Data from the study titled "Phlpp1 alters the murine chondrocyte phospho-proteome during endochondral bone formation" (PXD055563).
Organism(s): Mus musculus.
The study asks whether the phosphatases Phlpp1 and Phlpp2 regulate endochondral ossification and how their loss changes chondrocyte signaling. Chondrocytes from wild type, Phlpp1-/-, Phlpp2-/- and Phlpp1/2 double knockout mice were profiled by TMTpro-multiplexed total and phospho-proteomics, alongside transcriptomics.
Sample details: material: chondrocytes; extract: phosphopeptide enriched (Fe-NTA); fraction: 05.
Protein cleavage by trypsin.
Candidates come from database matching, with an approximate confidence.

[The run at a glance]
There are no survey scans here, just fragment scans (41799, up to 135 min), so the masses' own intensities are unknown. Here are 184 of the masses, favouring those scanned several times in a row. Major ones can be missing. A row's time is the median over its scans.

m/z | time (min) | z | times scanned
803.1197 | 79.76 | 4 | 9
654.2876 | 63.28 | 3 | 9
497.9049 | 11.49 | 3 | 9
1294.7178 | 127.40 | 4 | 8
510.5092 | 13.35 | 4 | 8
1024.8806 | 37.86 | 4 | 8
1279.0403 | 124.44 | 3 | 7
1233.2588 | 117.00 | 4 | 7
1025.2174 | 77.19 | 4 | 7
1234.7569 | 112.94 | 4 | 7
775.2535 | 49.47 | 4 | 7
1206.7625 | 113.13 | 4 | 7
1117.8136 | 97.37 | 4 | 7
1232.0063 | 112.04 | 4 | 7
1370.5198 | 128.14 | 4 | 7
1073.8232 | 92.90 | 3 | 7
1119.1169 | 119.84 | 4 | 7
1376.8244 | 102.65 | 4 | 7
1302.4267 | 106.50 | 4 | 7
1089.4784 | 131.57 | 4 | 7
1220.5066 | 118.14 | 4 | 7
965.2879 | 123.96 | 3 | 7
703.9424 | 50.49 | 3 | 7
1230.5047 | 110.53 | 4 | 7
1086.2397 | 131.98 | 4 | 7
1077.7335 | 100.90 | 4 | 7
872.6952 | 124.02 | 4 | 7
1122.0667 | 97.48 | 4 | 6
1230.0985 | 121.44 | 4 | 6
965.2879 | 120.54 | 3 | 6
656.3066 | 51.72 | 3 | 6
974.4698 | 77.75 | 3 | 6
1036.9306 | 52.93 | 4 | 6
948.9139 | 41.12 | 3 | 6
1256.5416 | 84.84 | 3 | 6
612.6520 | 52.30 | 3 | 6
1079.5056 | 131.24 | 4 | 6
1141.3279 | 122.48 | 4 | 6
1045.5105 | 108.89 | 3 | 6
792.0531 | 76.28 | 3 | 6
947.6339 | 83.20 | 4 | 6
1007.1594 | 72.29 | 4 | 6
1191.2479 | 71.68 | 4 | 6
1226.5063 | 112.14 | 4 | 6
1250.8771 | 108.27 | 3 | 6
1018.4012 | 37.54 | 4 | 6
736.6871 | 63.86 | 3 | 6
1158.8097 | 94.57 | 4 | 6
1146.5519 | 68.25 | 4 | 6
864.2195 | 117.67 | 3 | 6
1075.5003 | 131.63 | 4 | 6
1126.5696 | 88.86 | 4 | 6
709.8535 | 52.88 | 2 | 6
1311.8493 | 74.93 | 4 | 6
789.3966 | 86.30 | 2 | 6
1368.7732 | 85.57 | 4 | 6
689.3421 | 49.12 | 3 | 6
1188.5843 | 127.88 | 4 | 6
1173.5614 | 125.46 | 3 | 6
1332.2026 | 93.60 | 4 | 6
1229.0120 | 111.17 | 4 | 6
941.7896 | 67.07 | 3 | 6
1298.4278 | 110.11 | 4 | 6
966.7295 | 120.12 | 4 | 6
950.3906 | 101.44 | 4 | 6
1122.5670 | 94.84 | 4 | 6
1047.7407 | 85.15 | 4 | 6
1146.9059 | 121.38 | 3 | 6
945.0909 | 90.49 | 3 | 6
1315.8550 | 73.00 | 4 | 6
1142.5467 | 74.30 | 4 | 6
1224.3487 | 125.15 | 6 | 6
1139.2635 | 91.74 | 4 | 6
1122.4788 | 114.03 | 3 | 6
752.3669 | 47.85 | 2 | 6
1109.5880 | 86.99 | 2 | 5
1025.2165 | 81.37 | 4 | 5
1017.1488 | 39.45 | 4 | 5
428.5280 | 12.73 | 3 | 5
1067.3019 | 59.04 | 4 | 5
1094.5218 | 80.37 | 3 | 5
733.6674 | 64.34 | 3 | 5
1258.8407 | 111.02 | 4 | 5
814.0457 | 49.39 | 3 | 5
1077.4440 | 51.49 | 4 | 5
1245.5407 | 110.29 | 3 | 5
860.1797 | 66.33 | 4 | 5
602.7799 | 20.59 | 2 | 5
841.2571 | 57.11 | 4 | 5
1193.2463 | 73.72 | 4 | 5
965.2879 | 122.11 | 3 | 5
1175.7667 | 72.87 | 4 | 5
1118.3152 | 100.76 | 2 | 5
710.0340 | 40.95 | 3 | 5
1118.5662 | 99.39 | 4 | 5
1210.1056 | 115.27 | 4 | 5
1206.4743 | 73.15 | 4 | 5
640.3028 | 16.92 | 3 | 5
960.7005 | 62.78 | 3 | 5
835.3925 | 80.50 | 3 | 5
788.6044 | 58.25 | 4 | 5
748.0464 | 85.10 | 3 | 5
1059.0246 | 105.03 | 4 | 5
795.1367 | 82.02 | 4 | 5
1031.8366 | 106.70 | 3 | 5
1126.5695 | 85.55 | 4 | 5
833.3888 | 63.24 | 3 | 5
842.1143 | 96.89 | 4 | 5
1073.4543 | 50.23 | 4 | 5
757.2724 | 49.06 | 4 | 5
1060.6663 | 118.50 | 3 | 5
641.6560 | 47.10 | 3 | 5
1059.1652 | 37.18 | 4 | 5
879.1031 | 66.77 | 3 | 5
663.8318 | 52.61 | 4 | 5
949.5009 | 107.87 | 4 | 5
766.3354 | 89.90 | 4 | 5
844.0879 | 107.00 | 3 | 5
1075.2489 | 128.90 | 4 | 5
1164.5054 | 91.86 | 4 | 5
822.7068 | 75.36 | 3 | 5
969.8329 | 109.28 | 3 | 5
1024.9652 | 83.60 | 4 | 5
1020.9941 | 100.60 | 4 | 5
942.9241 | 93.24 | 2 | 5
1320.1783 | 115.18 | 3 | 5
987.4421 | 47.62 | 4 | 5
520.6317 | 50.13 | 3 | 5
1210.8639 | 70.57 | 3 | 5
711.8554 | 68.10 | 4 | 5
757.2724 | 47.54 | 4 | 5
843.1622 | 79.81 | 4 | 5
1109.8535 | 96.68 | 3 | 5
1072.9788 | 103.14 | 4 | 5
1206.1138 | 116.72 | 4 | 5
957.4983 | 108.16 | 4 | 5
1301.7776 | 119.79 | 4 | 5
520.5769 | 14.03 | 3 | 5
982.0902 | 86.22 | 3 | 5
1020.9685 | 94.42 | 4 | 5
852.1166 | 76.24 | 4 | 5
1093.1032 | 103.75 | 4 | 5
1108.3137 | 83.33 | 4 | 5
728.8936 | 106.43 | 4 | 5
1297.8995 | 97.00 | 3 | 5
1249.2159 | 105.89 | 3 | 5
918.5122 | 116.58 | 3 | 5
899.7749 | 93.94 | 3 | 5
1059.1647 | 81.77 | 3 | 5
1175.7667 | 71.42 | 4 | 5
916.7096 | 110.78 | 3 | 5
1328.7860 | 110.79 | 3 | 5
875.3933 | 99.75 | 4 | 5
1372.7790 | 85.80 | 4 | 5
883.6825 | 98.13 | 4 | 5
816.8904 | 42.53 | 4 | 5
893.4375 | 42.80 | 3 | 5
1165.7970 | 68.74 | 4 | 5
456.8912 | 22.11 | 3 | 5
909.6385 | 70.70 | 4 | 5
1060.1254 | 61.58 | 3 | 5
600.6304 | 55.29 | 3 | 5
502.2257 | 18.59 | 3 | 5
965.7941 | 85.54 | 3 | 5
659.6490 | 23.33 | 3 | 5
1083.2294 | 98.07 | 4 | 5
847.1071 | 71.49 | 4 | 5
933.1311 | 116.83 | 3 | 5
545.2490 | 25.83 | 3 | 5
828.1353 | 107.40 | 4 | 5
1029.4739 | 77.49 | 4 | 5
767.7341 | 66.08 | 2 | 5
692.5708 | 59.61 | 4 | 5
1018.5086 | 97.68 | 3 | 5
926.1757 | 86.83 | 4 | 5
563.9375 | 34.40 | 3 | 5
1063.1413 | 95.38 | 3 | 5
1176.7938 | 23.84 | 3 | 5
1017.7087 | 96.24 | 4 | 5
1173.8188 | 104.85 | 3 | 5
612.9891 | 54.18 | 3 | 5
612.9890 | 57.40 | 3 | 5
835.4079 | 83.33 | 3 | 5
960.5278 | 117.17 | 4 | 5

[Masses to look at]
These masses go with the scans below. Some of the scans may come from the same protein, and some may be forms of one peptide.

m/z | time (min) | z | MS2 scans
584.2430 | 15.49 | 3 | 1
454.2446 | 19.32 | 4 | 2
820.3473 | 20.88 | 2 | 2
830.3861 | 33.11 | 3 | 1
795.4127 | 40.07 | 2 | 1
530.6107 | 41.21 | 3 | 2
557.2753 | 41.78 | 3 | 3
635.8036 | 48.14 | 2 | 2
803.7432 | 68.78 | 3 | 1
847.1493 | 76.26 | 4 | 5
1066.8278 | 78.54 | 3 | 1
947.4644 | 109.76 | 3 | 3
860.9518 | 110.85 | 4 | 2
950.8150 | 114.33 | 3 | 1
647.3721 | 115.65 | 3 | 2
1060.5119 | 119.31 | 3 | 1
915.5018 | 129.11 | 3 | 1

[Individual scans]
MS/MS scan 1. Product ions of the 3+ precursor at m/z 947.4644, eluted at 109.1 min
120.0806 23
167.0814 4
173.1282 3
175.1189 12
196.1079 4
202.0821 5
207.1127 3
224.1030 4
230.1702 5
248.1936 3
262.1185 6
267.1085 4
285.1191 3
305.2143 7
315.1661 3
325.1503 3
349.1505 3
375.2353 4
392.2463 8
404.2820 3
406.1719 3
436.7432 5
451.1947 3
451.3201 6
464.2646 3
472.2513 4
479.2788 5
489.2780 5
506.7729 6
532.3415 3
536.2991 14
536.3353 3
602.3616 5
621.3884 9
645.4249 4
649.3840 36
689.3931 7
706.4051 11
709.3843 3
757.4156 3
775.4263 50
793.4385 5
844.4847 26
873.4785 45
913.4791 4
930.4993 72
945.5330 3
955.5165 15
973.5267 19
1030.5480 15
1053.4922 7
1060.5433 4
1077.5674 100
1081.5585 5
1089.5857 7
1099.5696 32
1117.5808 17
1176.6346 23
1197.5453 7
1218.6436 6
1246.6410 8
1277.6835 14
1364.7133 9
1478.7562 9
Likeliest peptide: (tmtpro)-SSGLGS(ph)PTGSFNSTVFGPSSLNSLR
P(correct): 90%
Next best: (tmtpro)-SSGLGSPT(ph)GSFNSTVFGPSSLNSLR, 5%
Localization is not certain.
From: Forkhead box protein O3 (Foxo3, Q9WVH4)
Peak annotations (top candidate): 1077.5674 y10; 930.4993 y9; 775.4263 b6-H3PO4; 873.4785 y8; 649.3840 b4; 1176.6346 y11; 120.0806 immonium F; 973.5267 b8-H3PO4; 1117.5808 b10-H3PO4; 1030.5480 b9-H3PO4; 536.2991 b3; 1277.6835 y12; 175.1189 y1; 706.4051 b5; 1364.7133 y13; 621.3884 a4; 1478.7562 y14; 392.2463 b1; 1197.5453 b10-H2O; 689.3931 y6; 1053.4922 b8-H2O; 305.2143 tag ion; 262.1185 int(FN); 602.3616 y5; 202.0821 int(NS); 479.2788 b2; 489.2780 y4; 1060.5433 y10-NH3; 472.2513 y4-NH3; 913.4791 y9-NH3; 375.2353 y3; 315.1661 int(SLN); 349.1505 int(SFN); 406.1719 int(GSFN)

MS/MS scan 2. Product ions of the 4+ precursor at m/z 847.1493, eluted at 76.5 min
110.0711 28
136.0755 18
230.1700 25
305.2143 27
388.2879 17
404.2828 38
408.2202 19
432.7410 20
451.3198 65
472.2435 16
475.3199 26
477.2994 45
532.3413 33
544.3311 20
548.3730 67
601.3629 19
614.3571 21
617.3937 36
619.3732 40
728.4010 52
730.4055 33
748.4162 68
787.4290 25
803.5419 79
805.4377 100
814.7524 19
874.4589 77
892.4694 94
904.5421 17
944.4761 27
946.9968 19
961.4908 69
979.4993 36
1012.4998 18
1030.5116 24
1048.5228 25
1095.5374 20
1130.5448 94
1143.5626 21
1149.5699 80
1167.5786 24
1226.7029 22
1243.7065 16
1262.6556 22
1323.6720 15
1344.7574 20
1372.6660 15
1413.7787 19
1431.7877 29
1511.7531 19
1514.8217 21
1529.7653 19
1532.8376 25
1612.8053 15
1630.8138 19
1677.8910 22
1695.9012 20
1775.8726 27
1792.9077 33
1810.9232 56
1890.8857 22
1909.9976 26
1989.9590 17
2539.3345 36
Likeliest peptide: (tmtpro)-TAHNSEADLEESFNEHELEPSS(ph)PK(tmtpro)
P(correct): 80%
Next best: (tmtpro)-TAHNSEADLEES(ph)FNEHELEPSSPK(tmtpro), 5%; another sequence or form, 15%
Localization is not certain.
From: PHD finger protein 6 (Phf6, Q9D4J7)
Peak annotations (top candidate): 1130.5448 b8; 548.3730 y2; 451.3198 y1; 728.4010 b4; 477.2994 b2; 617.3937 y3-H3PO4; 110.0711 immonium H; 305.2143 tag ion; 944.4761 b6; 614.3571 b3; 408.2202 b5++; 1372.6660 b10

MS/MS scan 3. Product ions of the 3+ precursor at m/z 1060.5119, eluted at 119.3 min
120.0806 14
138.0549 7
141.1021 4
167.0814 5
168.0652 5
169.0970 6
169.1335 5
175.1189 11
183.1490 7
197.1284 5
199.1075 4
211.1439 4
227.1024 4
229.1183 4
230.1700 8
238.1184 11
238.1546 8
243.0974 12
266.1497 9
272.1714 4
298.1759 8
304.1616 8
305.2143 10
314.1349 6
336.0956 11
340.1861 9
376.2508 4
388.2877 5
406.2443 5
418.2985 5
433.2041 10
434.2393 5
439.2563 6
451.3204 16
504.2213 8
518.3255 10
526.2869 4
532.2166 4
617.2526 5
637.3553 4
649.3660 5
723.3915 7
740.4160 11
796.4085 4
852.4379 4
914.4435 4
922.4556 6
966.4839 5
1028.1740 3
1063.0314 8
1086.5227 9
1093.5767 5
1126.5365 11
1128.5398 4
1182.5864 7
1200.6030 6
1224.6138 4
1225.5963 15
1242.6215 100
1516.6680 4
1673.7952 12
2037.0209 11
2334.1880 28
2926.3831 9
Likeliest peptide: (ac)-AEAPAS(ph)PVPLSPLEVELDPEFEPQSRPR
P(correct): 85%
Next best: another sequence or form, 15%
From: Forkhead box protein O3 (Foxo3, Q9WVH4)
Peak annotations: 1242.6215 y10; 1225.5963 y10-NH3; 120.0806 immonium F; 243.0974 b2; 336.0956 int(PAS(ph)); 740.4160 y6; 175.1189 y1; 340.1861 int(PLE); 298.1759 int(PLS); 1063.0314 y18++; 723.3915 y6-NH3; 439.2563 int(PLEV); 314.1349 b3; 852.4379 y7-NH3; 272.1714 y2; 1224.6138 y10-H2O; 637.3553 int(PLSPLE); 532.2166 int(PAS(ph)PV); 1128.5398 y9-NH3; 914.4435 y15++

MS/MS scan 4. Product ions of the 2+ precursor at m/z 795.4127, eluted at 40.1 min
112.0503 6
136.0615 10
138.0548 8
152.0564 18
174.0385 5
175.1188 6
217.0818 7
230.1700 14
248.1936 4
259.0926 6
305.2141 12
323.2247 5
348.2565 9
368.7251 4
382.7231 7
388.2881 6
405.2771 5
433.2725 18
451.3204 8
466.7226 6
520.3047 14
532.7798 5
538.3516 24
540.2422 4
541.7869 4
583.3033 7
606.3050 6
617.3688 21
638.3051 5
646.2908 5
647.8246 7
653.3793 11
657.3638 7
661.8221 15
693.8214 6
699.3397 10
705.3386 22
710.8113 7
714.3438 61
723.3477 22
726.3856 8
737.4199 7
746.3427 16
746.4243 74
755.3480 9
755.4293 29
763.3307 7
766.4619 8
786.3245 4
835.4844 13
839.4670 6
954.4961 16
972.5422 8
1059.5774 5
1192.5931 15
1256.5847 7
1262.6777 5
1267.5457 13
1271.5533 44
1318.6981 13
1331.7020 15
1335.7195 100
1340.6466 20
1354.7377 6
Likeliest peptide: (tmtpro)-QSHS(ph)LDSK(tmtpro)
P(correct): 99%
Next best: none
From: Rho GTPase-activating protein 31 (Arhgap31, A6X8Z5)
Peak annotations: 746.4243 prec-H3PO4++; 538.3516 y2; 433.2725 b1; 954.4961 b6-H3PO4; 520.3047 b2; 835.4844 y5-H3PO4; 305.2141 tag ion; 653.3793 y3; 451.3204 y1; 972.5422 y6-H3PO4; 726.3856 b4-H3PO4; 766.4619 y4; 657.3638 b3; 839.4670 b5-H3PO4; 405.2771 a1; 1059.5774 y7-H3PO4

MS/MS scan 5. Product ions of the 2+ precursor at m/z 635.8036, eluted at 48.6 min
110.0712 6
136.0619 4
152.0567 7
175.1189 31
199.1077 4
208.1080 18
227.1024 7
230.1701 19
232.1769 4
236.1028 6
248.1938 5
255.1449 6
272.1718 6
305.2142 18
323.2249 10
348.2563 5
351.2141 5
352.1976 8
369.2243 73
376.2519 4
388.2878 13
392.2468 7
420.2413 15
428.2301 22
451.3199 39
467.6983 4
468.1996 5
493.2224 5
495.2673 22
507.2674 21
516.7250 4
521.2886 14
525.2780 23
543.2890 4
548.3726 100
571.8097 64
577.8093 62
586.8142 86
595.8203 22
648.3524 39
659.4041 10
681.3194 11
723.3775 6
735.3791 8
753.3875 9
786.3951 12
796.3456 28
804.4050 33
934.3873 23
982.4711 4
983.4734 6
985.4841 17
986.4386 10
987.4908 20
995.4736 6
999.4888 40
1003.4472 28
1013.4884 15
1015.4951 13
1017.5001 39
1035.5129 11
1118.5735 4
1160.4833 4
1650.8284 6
Likeliest peptide: (tmtpro)-DLDSS(ph)PPR
P(correct): 98%
Next best: none
From: Enkurin domain-containing protein 1 (Enkd1, Q7TSV9)
Peak annotations: 586.8142 prec-H3PO4++; 369.2243 y3; 648.3524 b3; 804.4050 b5-H3PO4; 175.1189 y1; 525.2780 y5-H3PO4; 305.2142 tag ion; 420.2413 b1; 753.3875 y7-H3PO4; 735.3791 b4; 352.1976 y3-NH3; 392.2468 a1; 272.1718 y2; 255.1449 y2-NH3; 351.2141 y3-H2O

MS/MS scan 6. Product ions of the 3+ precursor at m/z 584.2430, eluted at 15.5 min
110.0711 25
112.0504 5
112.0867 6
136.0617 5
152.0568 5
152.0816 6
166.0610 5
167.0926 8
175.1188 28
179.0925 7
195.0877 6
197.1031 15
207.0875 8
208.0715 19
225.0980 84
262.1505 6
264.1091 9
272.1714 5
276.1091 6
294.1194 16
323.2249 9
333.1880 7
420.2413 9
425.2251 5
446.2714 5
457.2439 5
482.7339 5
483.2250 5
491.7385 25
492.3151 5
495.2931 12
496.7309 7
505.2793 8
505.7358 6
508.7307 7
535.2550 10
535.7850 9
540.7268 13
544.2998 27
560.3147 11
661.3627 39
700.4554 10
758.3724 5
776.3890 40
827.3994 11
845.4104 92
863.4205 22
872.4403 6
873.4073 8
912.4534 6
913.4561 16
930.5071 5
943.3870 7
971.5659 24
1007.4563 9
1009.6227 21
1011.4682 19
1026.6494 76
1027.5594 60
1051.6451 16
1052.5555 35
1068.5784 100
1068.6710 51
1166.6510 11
Likeliest peptide: unknown

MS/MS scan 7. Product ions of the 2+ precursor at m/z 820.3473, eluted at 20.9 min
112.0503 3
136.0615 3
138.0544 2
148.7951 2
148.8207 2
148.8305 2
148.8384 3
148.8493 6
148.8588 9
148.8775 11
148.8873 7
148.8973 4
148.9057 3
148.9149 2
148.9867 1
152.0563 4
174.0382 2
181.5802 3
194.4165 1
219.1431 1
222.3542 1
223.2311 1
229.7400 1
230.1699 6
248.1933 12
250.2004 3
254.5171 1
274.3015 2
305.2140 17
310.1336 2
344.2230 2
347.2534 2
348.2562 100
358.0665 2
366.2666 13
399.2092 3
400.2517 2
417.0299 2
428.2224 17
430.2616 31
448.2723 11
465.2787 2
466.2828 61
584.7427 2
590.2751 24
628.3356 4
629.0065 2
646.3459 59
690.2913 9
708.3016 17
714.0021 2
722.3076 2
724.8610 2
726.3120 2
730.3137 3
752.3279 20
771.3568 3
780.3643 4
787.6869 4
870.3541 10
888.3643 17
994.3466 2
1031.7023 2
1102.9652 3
Likeliest peptide: (tmtpro)-FY(ph)GY(ph)DNLQR
P(correct): 60%
Next best: another sequence or form, 40%
From: Homeobox protein Hox-D8 (Hoxd8, P23463), if the peptide is right
Peak annotations: 752.3279 b3; 305.2140 tag ion; 888.3643 y6; 870.3541 y6-H2O; 771.3568 prec-H3PO4++

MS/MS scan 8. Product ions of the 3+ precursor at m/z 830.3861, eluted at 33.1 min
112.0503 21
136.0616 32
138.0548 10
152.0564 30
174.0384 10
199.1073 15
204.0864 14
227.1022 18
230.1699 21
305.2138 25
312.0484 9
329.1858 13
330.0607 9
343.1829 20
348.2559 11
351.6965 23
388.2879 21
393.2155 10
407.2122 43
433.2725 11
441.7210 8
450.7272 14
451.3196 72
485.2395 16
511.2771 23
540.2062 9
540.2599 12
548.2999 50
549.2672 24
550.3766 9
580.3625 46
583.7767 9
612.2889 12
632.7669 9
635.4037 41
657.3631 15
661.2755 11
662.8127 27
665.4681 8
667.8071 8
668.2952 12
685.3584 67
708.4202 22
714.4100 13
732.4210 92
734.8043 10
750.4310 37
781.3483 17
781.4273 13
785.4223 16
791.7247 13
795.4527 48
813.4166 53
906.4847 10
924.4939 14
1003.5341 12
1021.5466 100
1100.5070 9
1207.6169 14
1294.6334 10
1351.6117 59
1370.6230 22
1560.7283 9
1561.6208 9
Likeliest peptide: (tmtpro)-QDHQSS(ph)QSGEPESQEK(tmtpro)
P(correct): 60%
Next best: (tmtpro)-QDHQS(ph)SQSGEPESQEK(tmtpro), 35%
Localization is not certain.
From: Pre-mRNA-splicing factor 38B (Prpf38b, Q80SY5)
Peak annotations (top candidate): 1021.5466 y6; 451.3196 y1; 685.3584 b3; 813.4166 b4; 548.2999 b2; 795.4527 y4; 580.3625 y2; 407.2122 b4++; 305.2138 tag ion; 549.2672 b7-H3PO4++; 511.2771 y6++; 708.4202 y3; 1370.6230 b10-H3PO4; 343.1829 b3++; 227.1022 int(EP); 785.4223 a4; 485.2395 b6-H3PO4++; 657.3631 a3; 199.1073 int(EP-CO); 1207.6169 y8; 924.4939 y5; 450.7272 b5++; 1003.5341 y6-H2O; 433.2725 b1; 661.2755 b9-H2O++; 734.8043 b10++; 1294.6334 y9; 906.4847 y5-H2O; 632.7669 b8-H2O++; 441.7210 b5-H2O++

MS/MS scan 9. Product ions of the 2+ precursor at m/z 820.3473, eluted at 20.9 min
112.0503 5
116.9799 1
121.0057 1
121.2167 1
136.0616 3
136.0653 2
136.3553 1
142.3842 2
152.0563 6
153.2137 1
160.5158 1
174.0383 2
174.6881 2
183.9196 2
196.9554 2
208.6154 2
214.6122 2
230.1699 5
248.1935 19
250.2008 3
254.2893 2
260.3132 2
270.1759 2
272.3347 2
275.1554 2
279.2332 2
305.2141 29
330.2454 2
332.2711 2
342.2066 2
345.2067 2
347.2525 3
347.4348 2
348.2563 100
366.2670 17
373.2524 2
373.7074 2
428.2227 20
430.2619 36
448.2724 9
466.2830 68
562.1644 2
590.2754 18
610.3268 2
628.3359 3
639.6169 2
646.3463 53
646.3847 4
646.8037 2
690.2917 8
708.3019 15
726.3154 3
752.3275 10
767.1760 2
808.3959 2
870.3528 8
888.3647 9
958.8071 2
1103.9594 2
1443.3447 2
Likeliest peptide: (tmtpro)-FY(ph)GY(ph)DNLQR
P(correct): 60%
Next best: another sequence or form, 40%
From: Homeobox protein Hox-D8 (Hoxd8, P23463), if the peptide is right
Peak annotations: 305.2141 tag ion; 752.3275 b3; 888.3647 y6; 870.3528 y6-H2O

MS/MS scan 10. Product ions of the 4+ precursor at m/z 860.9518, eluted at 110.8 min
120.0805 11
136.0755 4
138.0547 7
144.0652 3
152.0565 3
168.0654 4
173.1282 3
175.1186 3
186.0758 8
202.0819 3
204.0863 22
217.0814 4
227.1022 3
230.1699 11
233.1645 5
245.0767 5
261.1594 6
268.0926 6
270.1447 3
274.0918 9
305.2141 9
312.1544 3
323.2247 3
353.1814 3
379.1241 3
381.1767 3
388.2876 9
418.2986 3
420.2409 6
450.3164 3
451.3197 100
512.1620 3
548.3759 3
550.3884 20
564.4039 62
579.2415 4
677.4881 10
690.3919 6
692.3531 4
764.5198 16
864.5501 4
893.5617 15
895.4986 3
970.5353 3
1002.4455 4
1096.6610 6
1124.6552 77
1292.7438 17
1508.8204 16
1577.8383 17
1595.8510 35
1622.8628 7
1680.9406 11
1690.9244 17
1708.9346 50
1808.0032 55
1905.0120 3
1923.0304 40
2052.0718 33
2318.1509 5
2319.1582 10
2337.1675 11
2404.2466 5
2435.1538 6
Likeliest peptide: (tmtpro)-DSGQK(tmtpro)PASESLVDETS(ph)DIESLLK(tmtpro)
P(correct): 75%
Next best: (tmtpro)-DSGQK(tmtpro)PASESLVDET(ph)SDIESLLK(tmtpro), 20%
Localization is not certain.
From: MKIAA0187 protein (Bms1, Q6ZQH0)
Peak annotations (top candidate): 451.3197 y1; 1124.6552 b5; 564.4039 y2; 1808.0032 b12; 1708.9346 b11; 1923.0304 b13; 1595.8510 b10; 2052.0718 b14; 1690.9244 b11-H2O; 1577.8383 b10-H2O; 1292.7438 b7; 764.5198 y4; 1508.8204 b9; 893.5617 y5; 2337.1675 b17-H3PO4; 1680.9406 a11; 677.4881 y3; 305.2141 tag ion; 1096.6610 a5; 420.2409 b1; 690.3919 b8++; 2435.1538 b17; 245.0767 int(DE); 217.0814 int(SE); 692.3531 b4; 895.4986 b12-H2O++; 1905.0120 b13-H2O

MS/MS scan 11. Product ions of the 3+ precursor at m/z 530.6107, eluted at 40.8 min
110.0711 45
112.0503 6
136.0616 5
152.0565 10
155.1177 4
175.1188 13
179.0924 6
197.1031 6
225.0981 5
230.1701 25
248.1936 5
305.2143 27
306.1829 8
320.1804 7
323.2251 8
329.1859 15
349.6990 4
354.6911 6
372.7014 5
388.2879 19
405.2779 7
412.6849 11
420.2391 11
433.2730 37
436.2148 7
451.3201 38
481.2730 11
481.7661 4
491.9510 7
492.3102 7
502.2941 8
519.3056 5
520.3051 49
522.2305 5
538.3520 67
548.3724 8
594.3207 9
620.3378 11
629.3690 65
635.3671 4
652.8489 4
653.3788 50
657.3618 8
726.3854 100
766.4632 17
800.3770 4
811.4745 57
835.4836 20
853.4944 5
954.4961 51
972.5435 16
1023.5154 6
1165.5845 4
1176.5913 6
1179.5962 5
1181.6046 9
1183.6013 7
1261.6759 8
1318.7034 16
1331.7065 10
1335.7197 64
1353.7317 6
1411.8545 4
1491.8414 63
Same neutral mass as scan 4, in a different charge state. The peaks in common include that scan's b1, b2, b3, y1, y2, y3 and y4.
Likeliest peptide: (tmtpro)-QSHS(ph)LDSK(tmtpro)
P(correct): 99%
Next best: none
From: Rho GTPase-activating protein 31 (Arhgap31, A6X8Z5)
Peak annotations: 726.3854 b4-H3PO4; 538.3520 y2; 629.3690 a3; 954.4961 b6-H3PO4; 653.3788 y3; 520.3051 b2; 110.0711 immonium H; 451.3201 y1; 433.2730 b1; 305.2143 tag ion; 835.4836 y5-H3PO4; 766.4632 y4; 972.5435 y6-H3PO4; 329.1859 b3++; 412.6849 b4++; 420.2391 b5-H3PO4++; 502.2941 b2-H2O; 657.3618 b3; 405.2779 a1; 492.3102 a2; 320.1804 b3-H2O++; 197.1031 int(SH-CO); 225.0981 int(SH); 635.3671 y3-H2O

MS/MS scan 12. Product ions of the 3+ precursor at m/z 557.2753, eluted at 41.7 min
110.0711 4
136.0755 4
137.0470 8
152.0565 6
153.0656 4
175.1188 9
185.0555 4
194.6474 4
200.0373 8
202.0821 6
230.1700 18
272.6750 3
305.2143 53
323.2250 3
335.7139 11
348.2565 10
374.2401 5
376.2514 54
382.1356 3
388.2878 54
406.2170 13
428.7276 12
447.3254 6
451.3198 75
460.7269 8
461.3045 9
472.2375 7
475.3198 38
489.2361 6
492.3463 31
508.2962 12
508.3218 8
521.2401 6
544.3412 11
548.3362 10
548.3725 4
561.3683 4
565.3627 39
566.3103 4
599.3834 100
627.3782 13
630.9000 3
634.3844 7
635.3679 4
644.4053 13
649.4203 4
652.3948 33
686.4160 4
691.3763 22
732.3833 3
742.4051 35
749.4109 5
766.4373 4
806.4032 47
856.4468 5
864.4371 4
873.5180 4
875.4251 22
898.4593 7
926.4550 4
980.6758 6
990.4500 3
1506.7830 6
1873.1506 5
Likeliest peptide: (tmtpro)-AVS(ph)M(ox)DNSNK(tmtpro)
P(correct): 99%
Next best: none
From: Forkhead box protein O3 (Foxo3, Q9WVH4)
Peak annotations: 451.3198 y1; 376.2514 b1; 305.2143 tag ion; 806.4032 b5-H3PO4; 565.3627 y2; 475.3198 b2; 652.3948 y3; 691.3763 b4-H3PO4; 544.3412 b3-H3PO4; 348.2565 a1; 548.3362 y2-NH3; 634.3844 y3-H2O; 447.3254 a2; 749.4109 y4-NH3; 635.3679 y3-NH3; 766.4373 y4; 864.4371 y5-NH3

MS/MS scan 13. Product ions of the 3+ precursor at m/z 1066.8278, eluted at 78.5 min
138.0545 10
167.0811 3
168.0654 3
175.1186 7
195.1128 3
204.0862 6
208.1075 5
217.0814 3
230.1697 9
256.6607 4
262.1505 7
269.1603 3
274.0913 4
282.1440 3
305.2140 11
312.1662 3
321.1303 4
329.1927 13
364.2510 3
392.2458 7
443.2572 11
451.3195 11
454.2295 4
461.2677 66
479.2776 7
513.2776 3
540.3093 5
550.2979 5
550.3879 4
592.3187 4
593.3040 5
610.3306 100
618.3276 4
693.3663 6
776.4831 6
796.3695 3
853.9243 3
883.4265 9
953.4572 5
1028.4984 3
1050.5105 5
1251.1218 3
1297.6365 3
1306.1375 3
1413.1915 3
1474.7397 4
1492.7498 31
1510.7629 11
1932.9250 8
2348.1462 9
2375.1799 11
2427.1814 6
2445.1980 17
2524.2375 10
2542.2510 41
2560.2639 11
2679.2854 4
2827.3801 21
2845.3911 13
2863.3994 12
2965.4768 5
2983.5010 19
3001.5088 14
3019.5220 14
Likeliest peptide: (tmtpro)-SS(ph)PPPLSGASEVDAGELGSERT(ph)PPSPGR
P(correct): 80%
Next best: another sequence or form, 20%
From: Protein C-mannosyl-transferase DPY19L1 (Dpy19l1, A6X919), if the peptide is right
Peak annotations: 610.3306 y6; 461.2677 b2-H3PO4; 2542.2510 y26-H3PO4; 1492.7498 y15-H3PO4; 2445.1980 y25-H3PO4; 329.1927 y3; 1510.7629 b13-H3PO4; 305.2140 tag ion; 2348.1462 y24-H3PO4; 392.2458 b1; 175.1186 y1; 693.3663 y7-H3PO4; 1050.5105 b7; 593.3040 y6-NH3; 618.3276 y12-H3PO4++; 592.3187 y6-H2O; 513.2776 y5; 217.0814 int(SE); 364.2510 a1; 282.1440 int(PPS); 853.9243 y17-H3PO4++; 312.1662 y3-NH3; 195.1128 int(PP)

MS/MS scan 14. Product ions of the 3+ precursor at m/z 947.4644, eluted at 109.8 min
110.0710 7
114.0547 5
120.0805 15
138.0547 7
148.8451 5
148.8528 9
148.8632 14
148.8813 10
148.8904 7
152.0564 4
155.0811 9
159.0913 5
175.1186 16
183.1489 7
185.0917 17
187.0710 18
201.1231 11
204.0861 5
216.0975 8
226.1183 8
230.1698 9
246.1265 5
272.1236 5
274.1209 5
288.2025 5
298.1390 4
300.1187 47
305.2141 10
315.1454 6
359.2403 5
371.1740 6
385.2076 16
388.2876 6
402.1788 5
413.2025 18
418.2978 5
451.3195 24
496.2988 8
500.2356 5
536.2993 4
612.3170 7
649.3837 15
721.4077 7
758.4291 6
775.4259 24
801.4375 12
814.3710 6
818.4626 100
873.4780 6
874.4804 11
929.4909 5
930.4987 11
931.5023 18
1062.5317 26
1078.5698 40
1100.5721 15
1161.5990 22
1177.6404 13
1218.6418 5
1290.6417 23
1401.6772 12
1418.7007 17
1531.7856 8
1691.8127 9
Same precursor as scan 1. Shared peaks include that scan's b3, b4, y1, y8 and y9.
Likeliest peptide: (tmtpro)-SSGLGS(ph)PTGSFNSTVFGPSSLNSLR
P(correct): 80%
Next best: another sequence or form, 20%
From: Forkhead box protein O3 (Foxo3, Q9WVH4), if the peptide is right
Peak annotations: 775.4259 b6-H3PO4; 175.1186 y1; 649.3837 b4; 120.0805 immonium F; 930.4987 y9; 305.2141 tag ion; 873.4780 y8; 288.2025 y2; 536.2993 b3

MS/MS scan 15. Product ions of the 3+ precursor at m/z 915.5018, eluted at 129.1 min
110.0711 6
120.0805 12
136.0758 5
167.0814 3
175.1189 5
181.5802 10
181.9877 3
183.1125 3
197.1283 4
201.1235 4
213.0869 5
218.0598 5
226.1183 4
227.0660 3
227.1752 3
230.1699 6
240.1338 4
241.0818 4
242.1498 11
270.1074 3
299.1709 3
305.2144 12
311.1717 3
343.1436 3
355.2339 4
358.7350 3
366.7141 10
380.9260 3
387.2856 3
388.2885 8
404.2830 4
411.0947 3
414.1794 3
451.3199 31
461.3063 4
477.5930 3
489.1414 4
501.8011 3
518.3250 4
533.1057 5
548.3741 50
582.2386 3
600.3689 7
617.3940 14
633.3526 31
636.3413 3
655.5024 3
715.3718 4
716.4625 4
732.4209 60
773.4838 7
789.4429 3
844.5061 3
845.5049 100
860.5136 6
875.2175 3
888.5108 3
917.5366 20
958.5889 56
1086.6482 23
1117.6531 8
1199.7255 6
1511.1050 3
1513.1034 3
Likeliest peptide: (tmtpro)-GVGDVLLQLGC(cam)ISLGSGVS(ph)PK(tmtpro)
P(correct): 99%
Next best: none
From: Enkurin domain-containing protein 1 (Enkd1, Q7TSV9)
Peak annotations: 845.5049 b6; 732.4209 b5; 958.5889 b7; 548.3741 y2; 633.3526 b4; 451.3199 y1; 1086.6482 b8; 917.5366 y7-H3PO4; 617.3940 y3-H3PO4; 305.2144 tag ion; 242.1498 int(LQ); 1117.6531 y9-H3PO4; 773.4838 y5-H3PO4; 860.5136 y6-H3PO4; 1199.7255 b9; 218.0598 int(GC(cam)); 715.3718 y3; 461.3063 b2; 201.1235 int(IS); 518.3250 b3; 355.2339 int(LLQ); 716.4625 y4-H3PO4; 358.7350 y4-H3PO4++; 227.1752 int(LL); 299.1709 int(QLG); 183.1125 int(IS-H2O)

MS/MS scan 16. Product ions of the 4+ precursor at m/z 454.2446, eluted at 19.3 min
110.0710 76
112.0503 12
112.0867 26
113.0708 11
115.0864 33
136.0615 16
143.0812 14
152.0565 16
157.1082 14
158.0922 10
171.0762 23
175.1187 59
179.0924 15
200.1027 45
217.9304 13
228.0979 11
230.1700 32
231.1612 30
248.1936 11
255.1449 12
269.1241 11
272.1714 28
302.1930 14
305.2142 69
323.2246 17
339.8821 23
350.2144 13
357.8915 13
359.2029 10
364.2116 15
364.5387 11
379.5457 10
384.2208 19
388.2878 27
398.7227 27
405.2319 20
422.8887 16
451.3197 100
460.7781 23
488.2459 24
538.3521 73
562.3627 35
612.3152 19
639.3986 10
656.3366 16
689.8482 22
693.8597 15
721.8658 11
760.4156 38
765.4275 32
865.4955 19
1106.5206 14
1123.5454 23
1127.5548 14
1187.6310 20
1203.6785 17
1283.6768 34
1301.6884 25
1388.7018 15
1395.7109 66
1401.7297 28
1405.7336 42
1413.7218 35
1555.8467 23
Likeliest peptide: (tmtpro)-REHS(ph)PSREK(tmtpro)
P(correct): 98%
Next best: none
From: Pre-mRNA-splicing factor 38B (Prpf38b, Q80SY5)
Peak annotations: 451.3197 y1; 110.0710 immonium H; 305.2142 tag ion; 562.3627 a2; 231.1612 b1++; 398.7227 b4-H3PO4++; 112.0867 immonium R-NH3; 460.7781 y5++; 364.2116 b3++

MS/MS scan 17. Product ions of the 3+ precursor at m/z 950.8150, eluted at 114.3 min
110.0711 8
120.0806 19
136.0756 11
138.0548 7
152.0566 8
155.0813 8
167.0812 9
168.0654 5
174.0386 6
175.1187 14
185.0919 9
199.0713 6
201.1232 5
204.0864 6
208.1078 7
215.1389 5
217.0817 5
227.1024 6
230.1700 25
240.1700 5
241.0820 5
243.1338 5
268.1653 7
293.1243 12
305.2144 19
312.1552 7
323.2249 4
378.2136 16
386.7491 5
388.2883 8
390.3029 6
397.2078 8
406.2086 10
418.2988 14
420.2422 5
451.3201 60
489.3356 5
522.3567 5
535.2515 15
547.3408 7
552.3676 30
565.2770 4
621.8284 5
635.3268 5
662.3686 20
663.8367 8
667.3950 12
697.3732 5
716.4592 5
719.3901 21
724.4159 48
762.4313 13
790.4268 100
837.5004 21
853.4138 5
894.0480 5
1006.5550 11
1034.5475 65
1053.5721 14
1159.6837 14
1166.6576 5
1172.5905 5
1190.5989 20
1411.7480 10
Likeliest peptide: (tmtpro)-LEN(deam)GAPFS(ph)SPGIELSELGDTK(tmtpro)
P(correct): 90%
Next best: none
From: Rho GTPase-activating protein 31 (Arhgap31, A6X8Z5)
Peak annotations: 790.4268 b5; 1034.5475 b7; 451.3201 y1; 724.4159 y4; 552.3676 y2; 837.5004 y5; 719.3901 b4; 1190.5989 b9-H3PO4; 662.3686 b3; 305.2144 tag ion; 120.0806 immonium F; 418.2988 b1; 1053.5721 y7; 762.4313 a5; 667.3950 y3; 1006.5550 a7; 167.0812 int(SP-H2O); 185.0919 int(SP); 155.0813 int(PG); 397.2078 int(PGIE); 547.3408 b2; 268.1653 int(PGI); 199.0713 int(SE-H2O); 390.3029 a1; 217.0817 int(SE); 215.1389 int(IE-CO); 1166.6576 y8; 201.1232 int(LS); 243.1338 int(IE)

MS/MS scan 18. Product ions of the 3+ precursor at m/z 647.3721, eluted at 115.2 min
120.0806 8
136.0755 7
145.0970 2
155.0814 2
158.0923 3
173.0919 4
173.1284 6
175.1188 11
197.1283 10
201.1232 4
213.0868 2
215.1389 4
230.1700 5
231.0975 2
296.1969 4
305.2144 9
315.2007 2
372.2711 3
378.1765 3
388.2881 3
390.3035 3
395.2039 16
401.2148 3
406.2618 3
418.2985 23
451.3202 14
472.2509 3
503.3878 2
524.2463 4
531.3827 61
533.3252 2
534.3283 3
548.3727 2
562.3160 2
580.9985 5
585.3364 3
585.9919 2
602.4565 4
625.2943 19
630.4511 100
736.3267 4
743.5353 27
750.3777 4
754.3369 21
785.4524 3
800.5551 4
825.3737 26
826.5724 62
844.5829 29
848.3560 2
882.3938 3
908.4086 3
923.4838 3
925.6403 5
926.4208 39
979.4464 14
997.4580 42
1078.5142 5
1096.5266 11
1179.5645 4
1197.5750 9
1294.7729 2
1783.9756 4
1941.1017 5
Likeliest peptide: (tmtpro)-LLVITVATAETEGYR
P(correct): 99%
Next best: none
From: Multifunctional procollagen lysine hydroxylase and glycosyltransferase LH3 (Plod3, Q9R0E1)
Peak annotations: 630.4511 b3; 826.5724 b5-H2O; 531.3827 b2; 997.4580 y9; 926.4208 y8; 844.5829 b5; 743.5353 b4; 825.3737 y7; 418.2985 b1; 754.3369 y6; 625.2943 y5; 395.2039 y3; 979.4464 y9-H2O; 1096.5266 y10; 175.1188 y1; 197.1283 int(IT-H2O); 1197.5750 y11; 305.2144 tag ion; 136.0755 immonium Y; 173.1284 int(TV-CO); 925.6403 b6-H2O; 1078.5142 y10-H2O; 173.0919 int(AT); 602.4565 a3; 1179.5645 y11-H2O; 201.1232 int(TV); 524.2463 y4; 736.3267 y6-H2O; 215.1389 int(IT); 908.4086 y8-H2O; 390.3035 a1; 158.0923 y1-NH3; 378.1765 y3-NH3; 145.0970 int(AT-CO); 503.3878 a2; 155.0814 int(AT-H2O); 213.0868 int(ET-H2O); 231.0975 int(ET)

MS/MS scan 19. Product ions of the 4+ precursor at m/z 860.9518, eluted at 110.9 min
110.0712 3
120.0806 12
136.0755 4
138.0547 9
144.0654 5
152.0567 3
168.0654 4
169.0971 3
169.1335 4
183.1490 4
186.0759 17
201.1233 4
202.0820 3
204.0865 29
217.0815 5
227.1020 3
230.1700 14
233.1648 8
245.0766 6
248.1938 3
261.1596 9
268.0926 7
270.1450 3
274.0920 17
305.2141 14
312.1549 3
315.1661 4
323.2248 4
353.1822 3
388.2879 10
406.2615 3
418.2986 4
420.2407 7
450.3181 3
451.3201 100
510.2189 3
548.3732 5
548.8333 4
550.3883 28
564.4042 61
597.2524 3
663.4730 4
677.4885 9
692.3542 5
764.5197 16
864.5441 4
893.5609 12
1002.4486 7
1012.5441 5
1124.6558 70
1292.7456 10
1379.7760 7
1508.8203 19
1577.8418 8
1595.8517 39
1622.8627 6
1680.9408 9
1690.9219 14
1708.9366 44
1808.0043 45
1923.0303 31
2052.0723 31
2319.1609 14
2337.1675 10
Likeliest peptide: (tmtpro)-DSGQK(tmtpro)PASESLVDETS(ph)DIESLLK(tmtpro)
P(correct): 75%
Next best: (tmtpro)-DSGQK(tmtpro)PASESLVDET(ph)SDIESLLK(tmtpro), 20%
Localization is not certain.
From: MKIAA0187 protein (Bms1, Q6ZQH0)
Peak annotations (top candidate): 451.3201 y1; 1124.6558 b5; 564.4042 y2; 1808.0043 b12; 1708.9366 b11; 1595.8517 b10; 1923.0303 b13; 2052.0723 b14; 1508.8203 b9; 764.5197 y4; 1690.9219 b11-H2O; 305.2141 tag ion; 893.5609 y5; 2337.1675 b17-H3PO4; 1292.7456 b7; 1680.9408 a11; 677.4885 y3; 1577.8418 b10-H2O; 1379.7760 b8; 420.2407 b1; 245.0766 int(DE); 692.3542 b4; 217.0815 int(SE); 201.1233 int(SL); 169.0971 int(PA)

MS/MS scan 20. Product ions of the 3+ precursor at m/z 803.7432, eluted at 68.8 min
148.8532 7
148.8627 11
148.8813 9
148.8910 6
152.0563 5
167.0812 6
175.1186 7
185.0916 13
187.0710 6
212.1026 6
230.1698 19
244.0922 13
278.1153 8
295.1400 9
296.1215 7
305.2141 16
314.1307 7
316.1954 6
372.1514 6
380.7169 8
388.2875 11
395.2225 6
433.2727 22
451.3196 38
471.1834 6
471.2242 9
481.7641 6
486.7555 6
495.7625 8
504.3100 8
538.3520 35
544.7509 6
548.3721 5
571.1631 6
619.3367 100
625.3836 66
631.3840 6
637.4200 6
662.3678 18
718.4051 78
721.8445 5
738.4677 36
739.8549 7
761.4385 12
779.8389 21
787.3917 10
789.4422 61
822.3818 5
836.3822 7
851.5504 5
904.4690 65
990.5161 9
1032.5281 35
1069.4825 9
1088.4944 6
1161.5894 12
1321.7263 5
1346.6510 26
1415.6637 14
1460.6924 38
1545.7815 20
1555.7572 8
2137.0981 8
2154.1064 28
Likeliest peptide: (tmtpro)-RTS(ph)ETEPSGDNLLSSK(tmtpro)
P(correct): 75%
Next best: (tmtpro)-RT(ph)SETEPSGDNLLSSK(tmtpro), 25%
Localization is not certain.
From: Rho GTPase-activating protein 31 (Arhgap31, A6X8Z5)
Peak annotations (top candidate): 625.3836 y3; 451.3196 y1; 1460.6924 b11-H3PO4; 738.4677 y4; 538.3520 y2; 1346.6510 b10-H3PO4; 779.8389 b11++; 305.2141 tag ion; 787.3917 b12-H3PO4++; 471.2242 b5-H2O++; 990.5161 b6-H3PO4; 495.7625 b6-H3PO4++; 380.7169 b4-H3PO4++; 836.3822 b12++; 471.1834 int(PSGDN); 1088.4944 b6; 544.7509 b6++; 316.1954 b3-H3PO4++; 631.3840 b3-H3PO4; 851.5504 y5; 1321.7263 y10

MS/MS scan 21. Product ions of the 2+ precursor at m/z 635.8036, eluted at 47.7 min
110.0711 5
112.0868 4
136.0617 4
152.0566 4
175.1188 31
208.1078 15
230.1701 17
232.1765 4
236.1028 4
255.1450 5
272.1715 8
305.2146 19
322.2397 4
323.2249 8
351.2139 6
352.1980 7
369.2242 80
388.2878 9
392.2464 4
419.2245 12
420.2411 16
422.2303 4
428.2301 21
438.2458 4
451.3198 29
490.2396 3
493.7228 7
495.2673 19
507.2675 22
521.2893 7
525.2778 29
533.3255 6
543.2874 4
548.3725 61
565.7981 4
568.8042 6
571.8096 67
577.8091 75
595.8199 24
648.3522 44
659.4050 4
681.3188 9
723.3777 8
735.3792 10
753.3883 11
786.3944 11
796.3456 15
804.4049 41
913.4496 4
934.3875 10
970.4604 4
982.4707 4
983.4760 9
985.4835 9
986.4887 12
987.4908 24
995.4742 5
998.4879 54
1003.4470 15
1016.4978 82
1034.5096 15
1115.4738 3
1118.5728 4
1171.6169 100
The same precursor as scan 5. Shared peaks include that scan's b1, b3, b4, y1, y2 and y3.
Likeliest peptide: (tmtpro)-DLDSS(ph)PPR
P(correct): 99%
Next best: none
From: Enkurin domain-containing protein 1 (Enkd1, Q7TSV9)
Peak annotations: 369.2242 y3; 648.3522 b3; 804.4049 b5-H3PO4; 175.1188 y1; 525.2778 y5-H3PO4; 305.2146 tag ion; 420.2411 b1; 753.3883 y7-H3PO4; 735.3792 b4; 272.1715 y2; 352.1980 y3-NH3; 351.2139 y3-H2O; 533.3255 b2; 255.1450 y2-NH3; 392.2464 a1; 438.2458 y4-H3PO4; 112.0868 immonium R-NH3

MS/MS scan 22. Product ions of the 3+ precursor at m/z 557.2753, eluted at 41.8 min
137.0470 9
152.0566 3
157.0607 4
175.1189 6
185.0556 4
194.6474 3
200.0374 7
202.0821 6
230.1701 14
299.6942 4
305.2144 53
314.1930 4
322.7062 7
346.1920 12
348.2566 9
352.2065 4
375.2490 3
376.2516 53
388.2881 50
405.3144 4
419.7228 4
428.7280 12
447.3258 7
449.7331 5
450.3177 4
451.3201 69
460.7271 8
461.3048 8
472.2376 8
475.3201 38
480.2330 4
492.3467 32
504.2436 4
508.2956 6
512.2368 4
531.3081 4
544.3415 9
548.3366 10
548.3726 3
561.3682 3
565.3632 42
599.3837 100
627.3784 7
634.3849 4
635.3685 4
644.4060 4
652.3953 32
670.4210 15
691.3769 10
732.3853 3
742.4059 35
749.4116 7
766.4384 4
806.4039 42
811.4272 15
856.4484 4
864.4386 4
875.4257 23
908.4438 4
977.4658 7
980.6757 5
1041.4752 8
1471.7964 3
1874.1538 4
Same precursor as scan 12 and at about the same time. Recurring here: that scan's b1, b2, y1, y2, y3 and y4.
Likeliest peptide: (tmtpro)-AVS(ph)M(ox)DNSNK(tmtpro)
P(correct): 99%
Next best: none
From: Forkhead box protein O3 (Foxo3, Q9WVH4)
Peak annotations: 451.3201 y1; 305.2144 tag ion; 376.2516 b1; 806.4039 b5-H3PO4; 565.3632 y2; 475.3201 b2; 652.3953 y3; 691.3769 b4-H3PO4; 548.3366 y2-NH3; 544.3415 b3-H3PO4; 348.2566 a1; 749.4116 y4-NH3; 447.3258 a2; 634.3849 y3-H2O; 635.3685 y3-NH3; 766.4384 y4; 864.4386 y5-NH3

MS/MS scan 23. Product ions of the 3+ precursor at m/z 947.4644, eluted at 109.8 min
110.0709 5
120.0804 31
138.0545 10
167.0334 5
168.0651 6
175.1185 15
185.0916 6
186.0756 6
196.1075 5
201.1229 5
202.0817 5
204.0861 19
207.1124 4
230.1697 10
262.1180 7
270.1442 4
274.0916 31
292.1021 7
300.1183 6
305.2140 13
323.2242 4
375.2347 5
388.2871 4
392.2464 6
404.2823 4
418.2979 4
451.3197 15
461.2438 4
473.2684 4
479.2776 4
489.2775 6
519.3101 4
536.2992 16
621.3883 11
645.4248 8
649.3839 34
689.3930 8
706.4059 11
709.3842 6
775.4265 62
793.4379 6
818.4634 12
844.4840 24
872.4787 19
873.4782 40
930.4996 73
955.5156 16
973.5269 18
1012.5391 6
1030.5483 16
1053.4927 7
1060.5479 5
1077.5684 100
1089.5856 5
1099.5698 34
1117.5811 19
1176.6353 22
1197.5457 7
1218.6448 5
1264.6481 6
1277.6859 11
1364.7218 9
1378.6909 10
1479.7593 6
Same precursor as scan 1. The peaks in common include that scan's y4, y6, y8, y9, y10, y11, y12 and y13.
Likeliest peptide: (tmtpro)-SSGLGS(ph)PTGSFNSTVFGPSSLNSLR
P(correct): 80%
Next best: (tmtpro)-SSGLGSPT(ph)GSFNSTVFGPSSLNSLR, 15%
Localization is not certain.
From: Forkhead box protein O3 (Foxo3, Q9WVH4)
Peak annotations (top candidate): 1077.5684 y10; 930.4996 y9; 775.4265 b6-H3PO4; 873.4782 y8; 649.3839 b4; 120.0804 immonium F; 1176.6353 y11; 872.4787 b7-H3PO4; 1117.5811 b10-H3PO4; 973.5269 b8-H3PO4; 536.2992 b3; 1030.5483 b9-H3PO4; 175.1185 y1; 305.2140 tag ion; 706.4059 b5; 1277.6859 y12; 621.3883 a4; 1378.6909 b12-H3PO4; 1364.7218 y13; 689.3930 y6; 262.1180 int(FN); 1053.4927 b8-H2O; 1197.5457 b10-H2O; 489.2775 y4; 1264.6481 b11-H3PO4; 392.2464 b1; 185.0916 int(PS); 1060.5479 y10-NH3; 202.0817 int(NS); 201.1229 int(TV); 375.2347 y3; 479.2776 b2

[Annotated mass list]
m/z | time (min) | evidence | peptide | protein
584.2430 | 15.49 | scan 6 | unassigned | -
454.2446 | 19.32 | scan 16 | (tmtpro)-REHS(ph)PSREK(tmtpro) | Prpf38b
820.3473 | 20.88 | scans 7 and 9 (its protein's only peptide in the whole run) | (tmtpro)-FY(ph)GY(ph)DNLQR (uncertain) | Hoxd8, if the peptide is right (rests on one peptide)
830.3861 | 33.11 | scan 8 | (tmtpro)-QDHQSS(ph)QSGEPESQEK(tmtpro) (site uncertain) | Prpf38b
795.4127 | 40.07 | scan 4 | (tmtpro)-QSHS(ph)LDSK(tmtpro) | Arhgap31
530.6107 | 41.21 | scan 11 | (tmtpro)-QSHS(ph)LDSK(tmtpro) | Arhgap31
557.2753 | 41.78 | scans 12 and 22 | (tmtpro)-AVS(ph)M(ox)DNSNK(tmtpro) | Foxo3
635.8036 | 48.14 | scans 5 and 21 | (tmtpro)-DLDSS(ph)PPR | Enkd1
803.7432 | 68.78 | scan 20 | (tmtpro)-RTS(ph)ETEPSGDNLLSSK(tmtpro) (site uncertain) | Arhgap31
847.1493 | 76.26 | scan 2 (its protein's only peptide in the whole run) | (tmtpro)-TAHNSEADLEESFNEHELEPSS(ph)PK(tmtpro) (site uncertain) | Phf6 (rests on one peptide)
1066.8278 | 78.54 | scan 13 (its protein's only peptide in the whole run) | (tmtpro)-SS(ph)PPPLSGASEVDAGELGSERT(ph)PPSPGR (uncertain) | Dpy19l1, if the peptide is right (rests on one peptide)
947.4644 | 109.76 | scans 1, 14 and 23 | (tmtpro)-SSGLGS(ph)PTGSFNSTVFGPSSLNSLR (site uncertain) | Foxo3
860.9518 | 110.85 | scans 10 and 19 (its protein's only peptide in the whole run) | (tmtpro)-DSGQK(tmtpro)PASESLVDETS(ph)DIESLLK(tmtpro) (site uncertain) | Bms1 (rests on one peptide)
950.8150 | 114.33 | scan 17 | (tmtpro)-LEN(deam)GAPFS(ph)SPGIELSELGDTK(tmtpro) | Arhgap31
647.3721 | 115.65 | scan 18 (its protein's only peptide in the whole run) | (tmtpro)-LLVITVATAETEGYR | Plod3 (rests on one peptide)
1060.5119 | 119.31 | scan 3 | (ac)-AEAPAS(ph)PVPLSPLEVELDPEFEPQSRPR | Foxo3
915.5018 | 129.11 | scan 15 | (tmtpro)-GVGDVLLQLGC(cam)ISLGSGVS(ph)PK(tmtpro) | Enkd1

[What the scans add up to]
- Scans 1, 3, 12, 22 and 23: 3 peptides of Forkhead box protein O3 (Foxo3, Q9WVH4). These scans cover residues 2-29, 250-258 and 419-443 of its 672 residues. Scan 14 may belong here too.
- Scans 4, 11, 17 and 20: 3 peptides of Rho GTPase-activating protein 31 (Arhgap31, A6X8Z5). These scans cover residues 938-945, 1108-1128 and 1295-1310 of its 1425 residues.
- Scans 5, 15 and 21: 2 peptides of Enkurin domain-containing protein 1 (Enkd1, Q7TSV9). These scans cover residues 48-55 and 73-93 of its 346 residues.
- Scans 8 and 16: 2 peptides of Pre-mRNA-splicing factor 38B (Prpf38b, Q80SY5). These scans cover residues 484-492 and 518-533 of its 542 residues.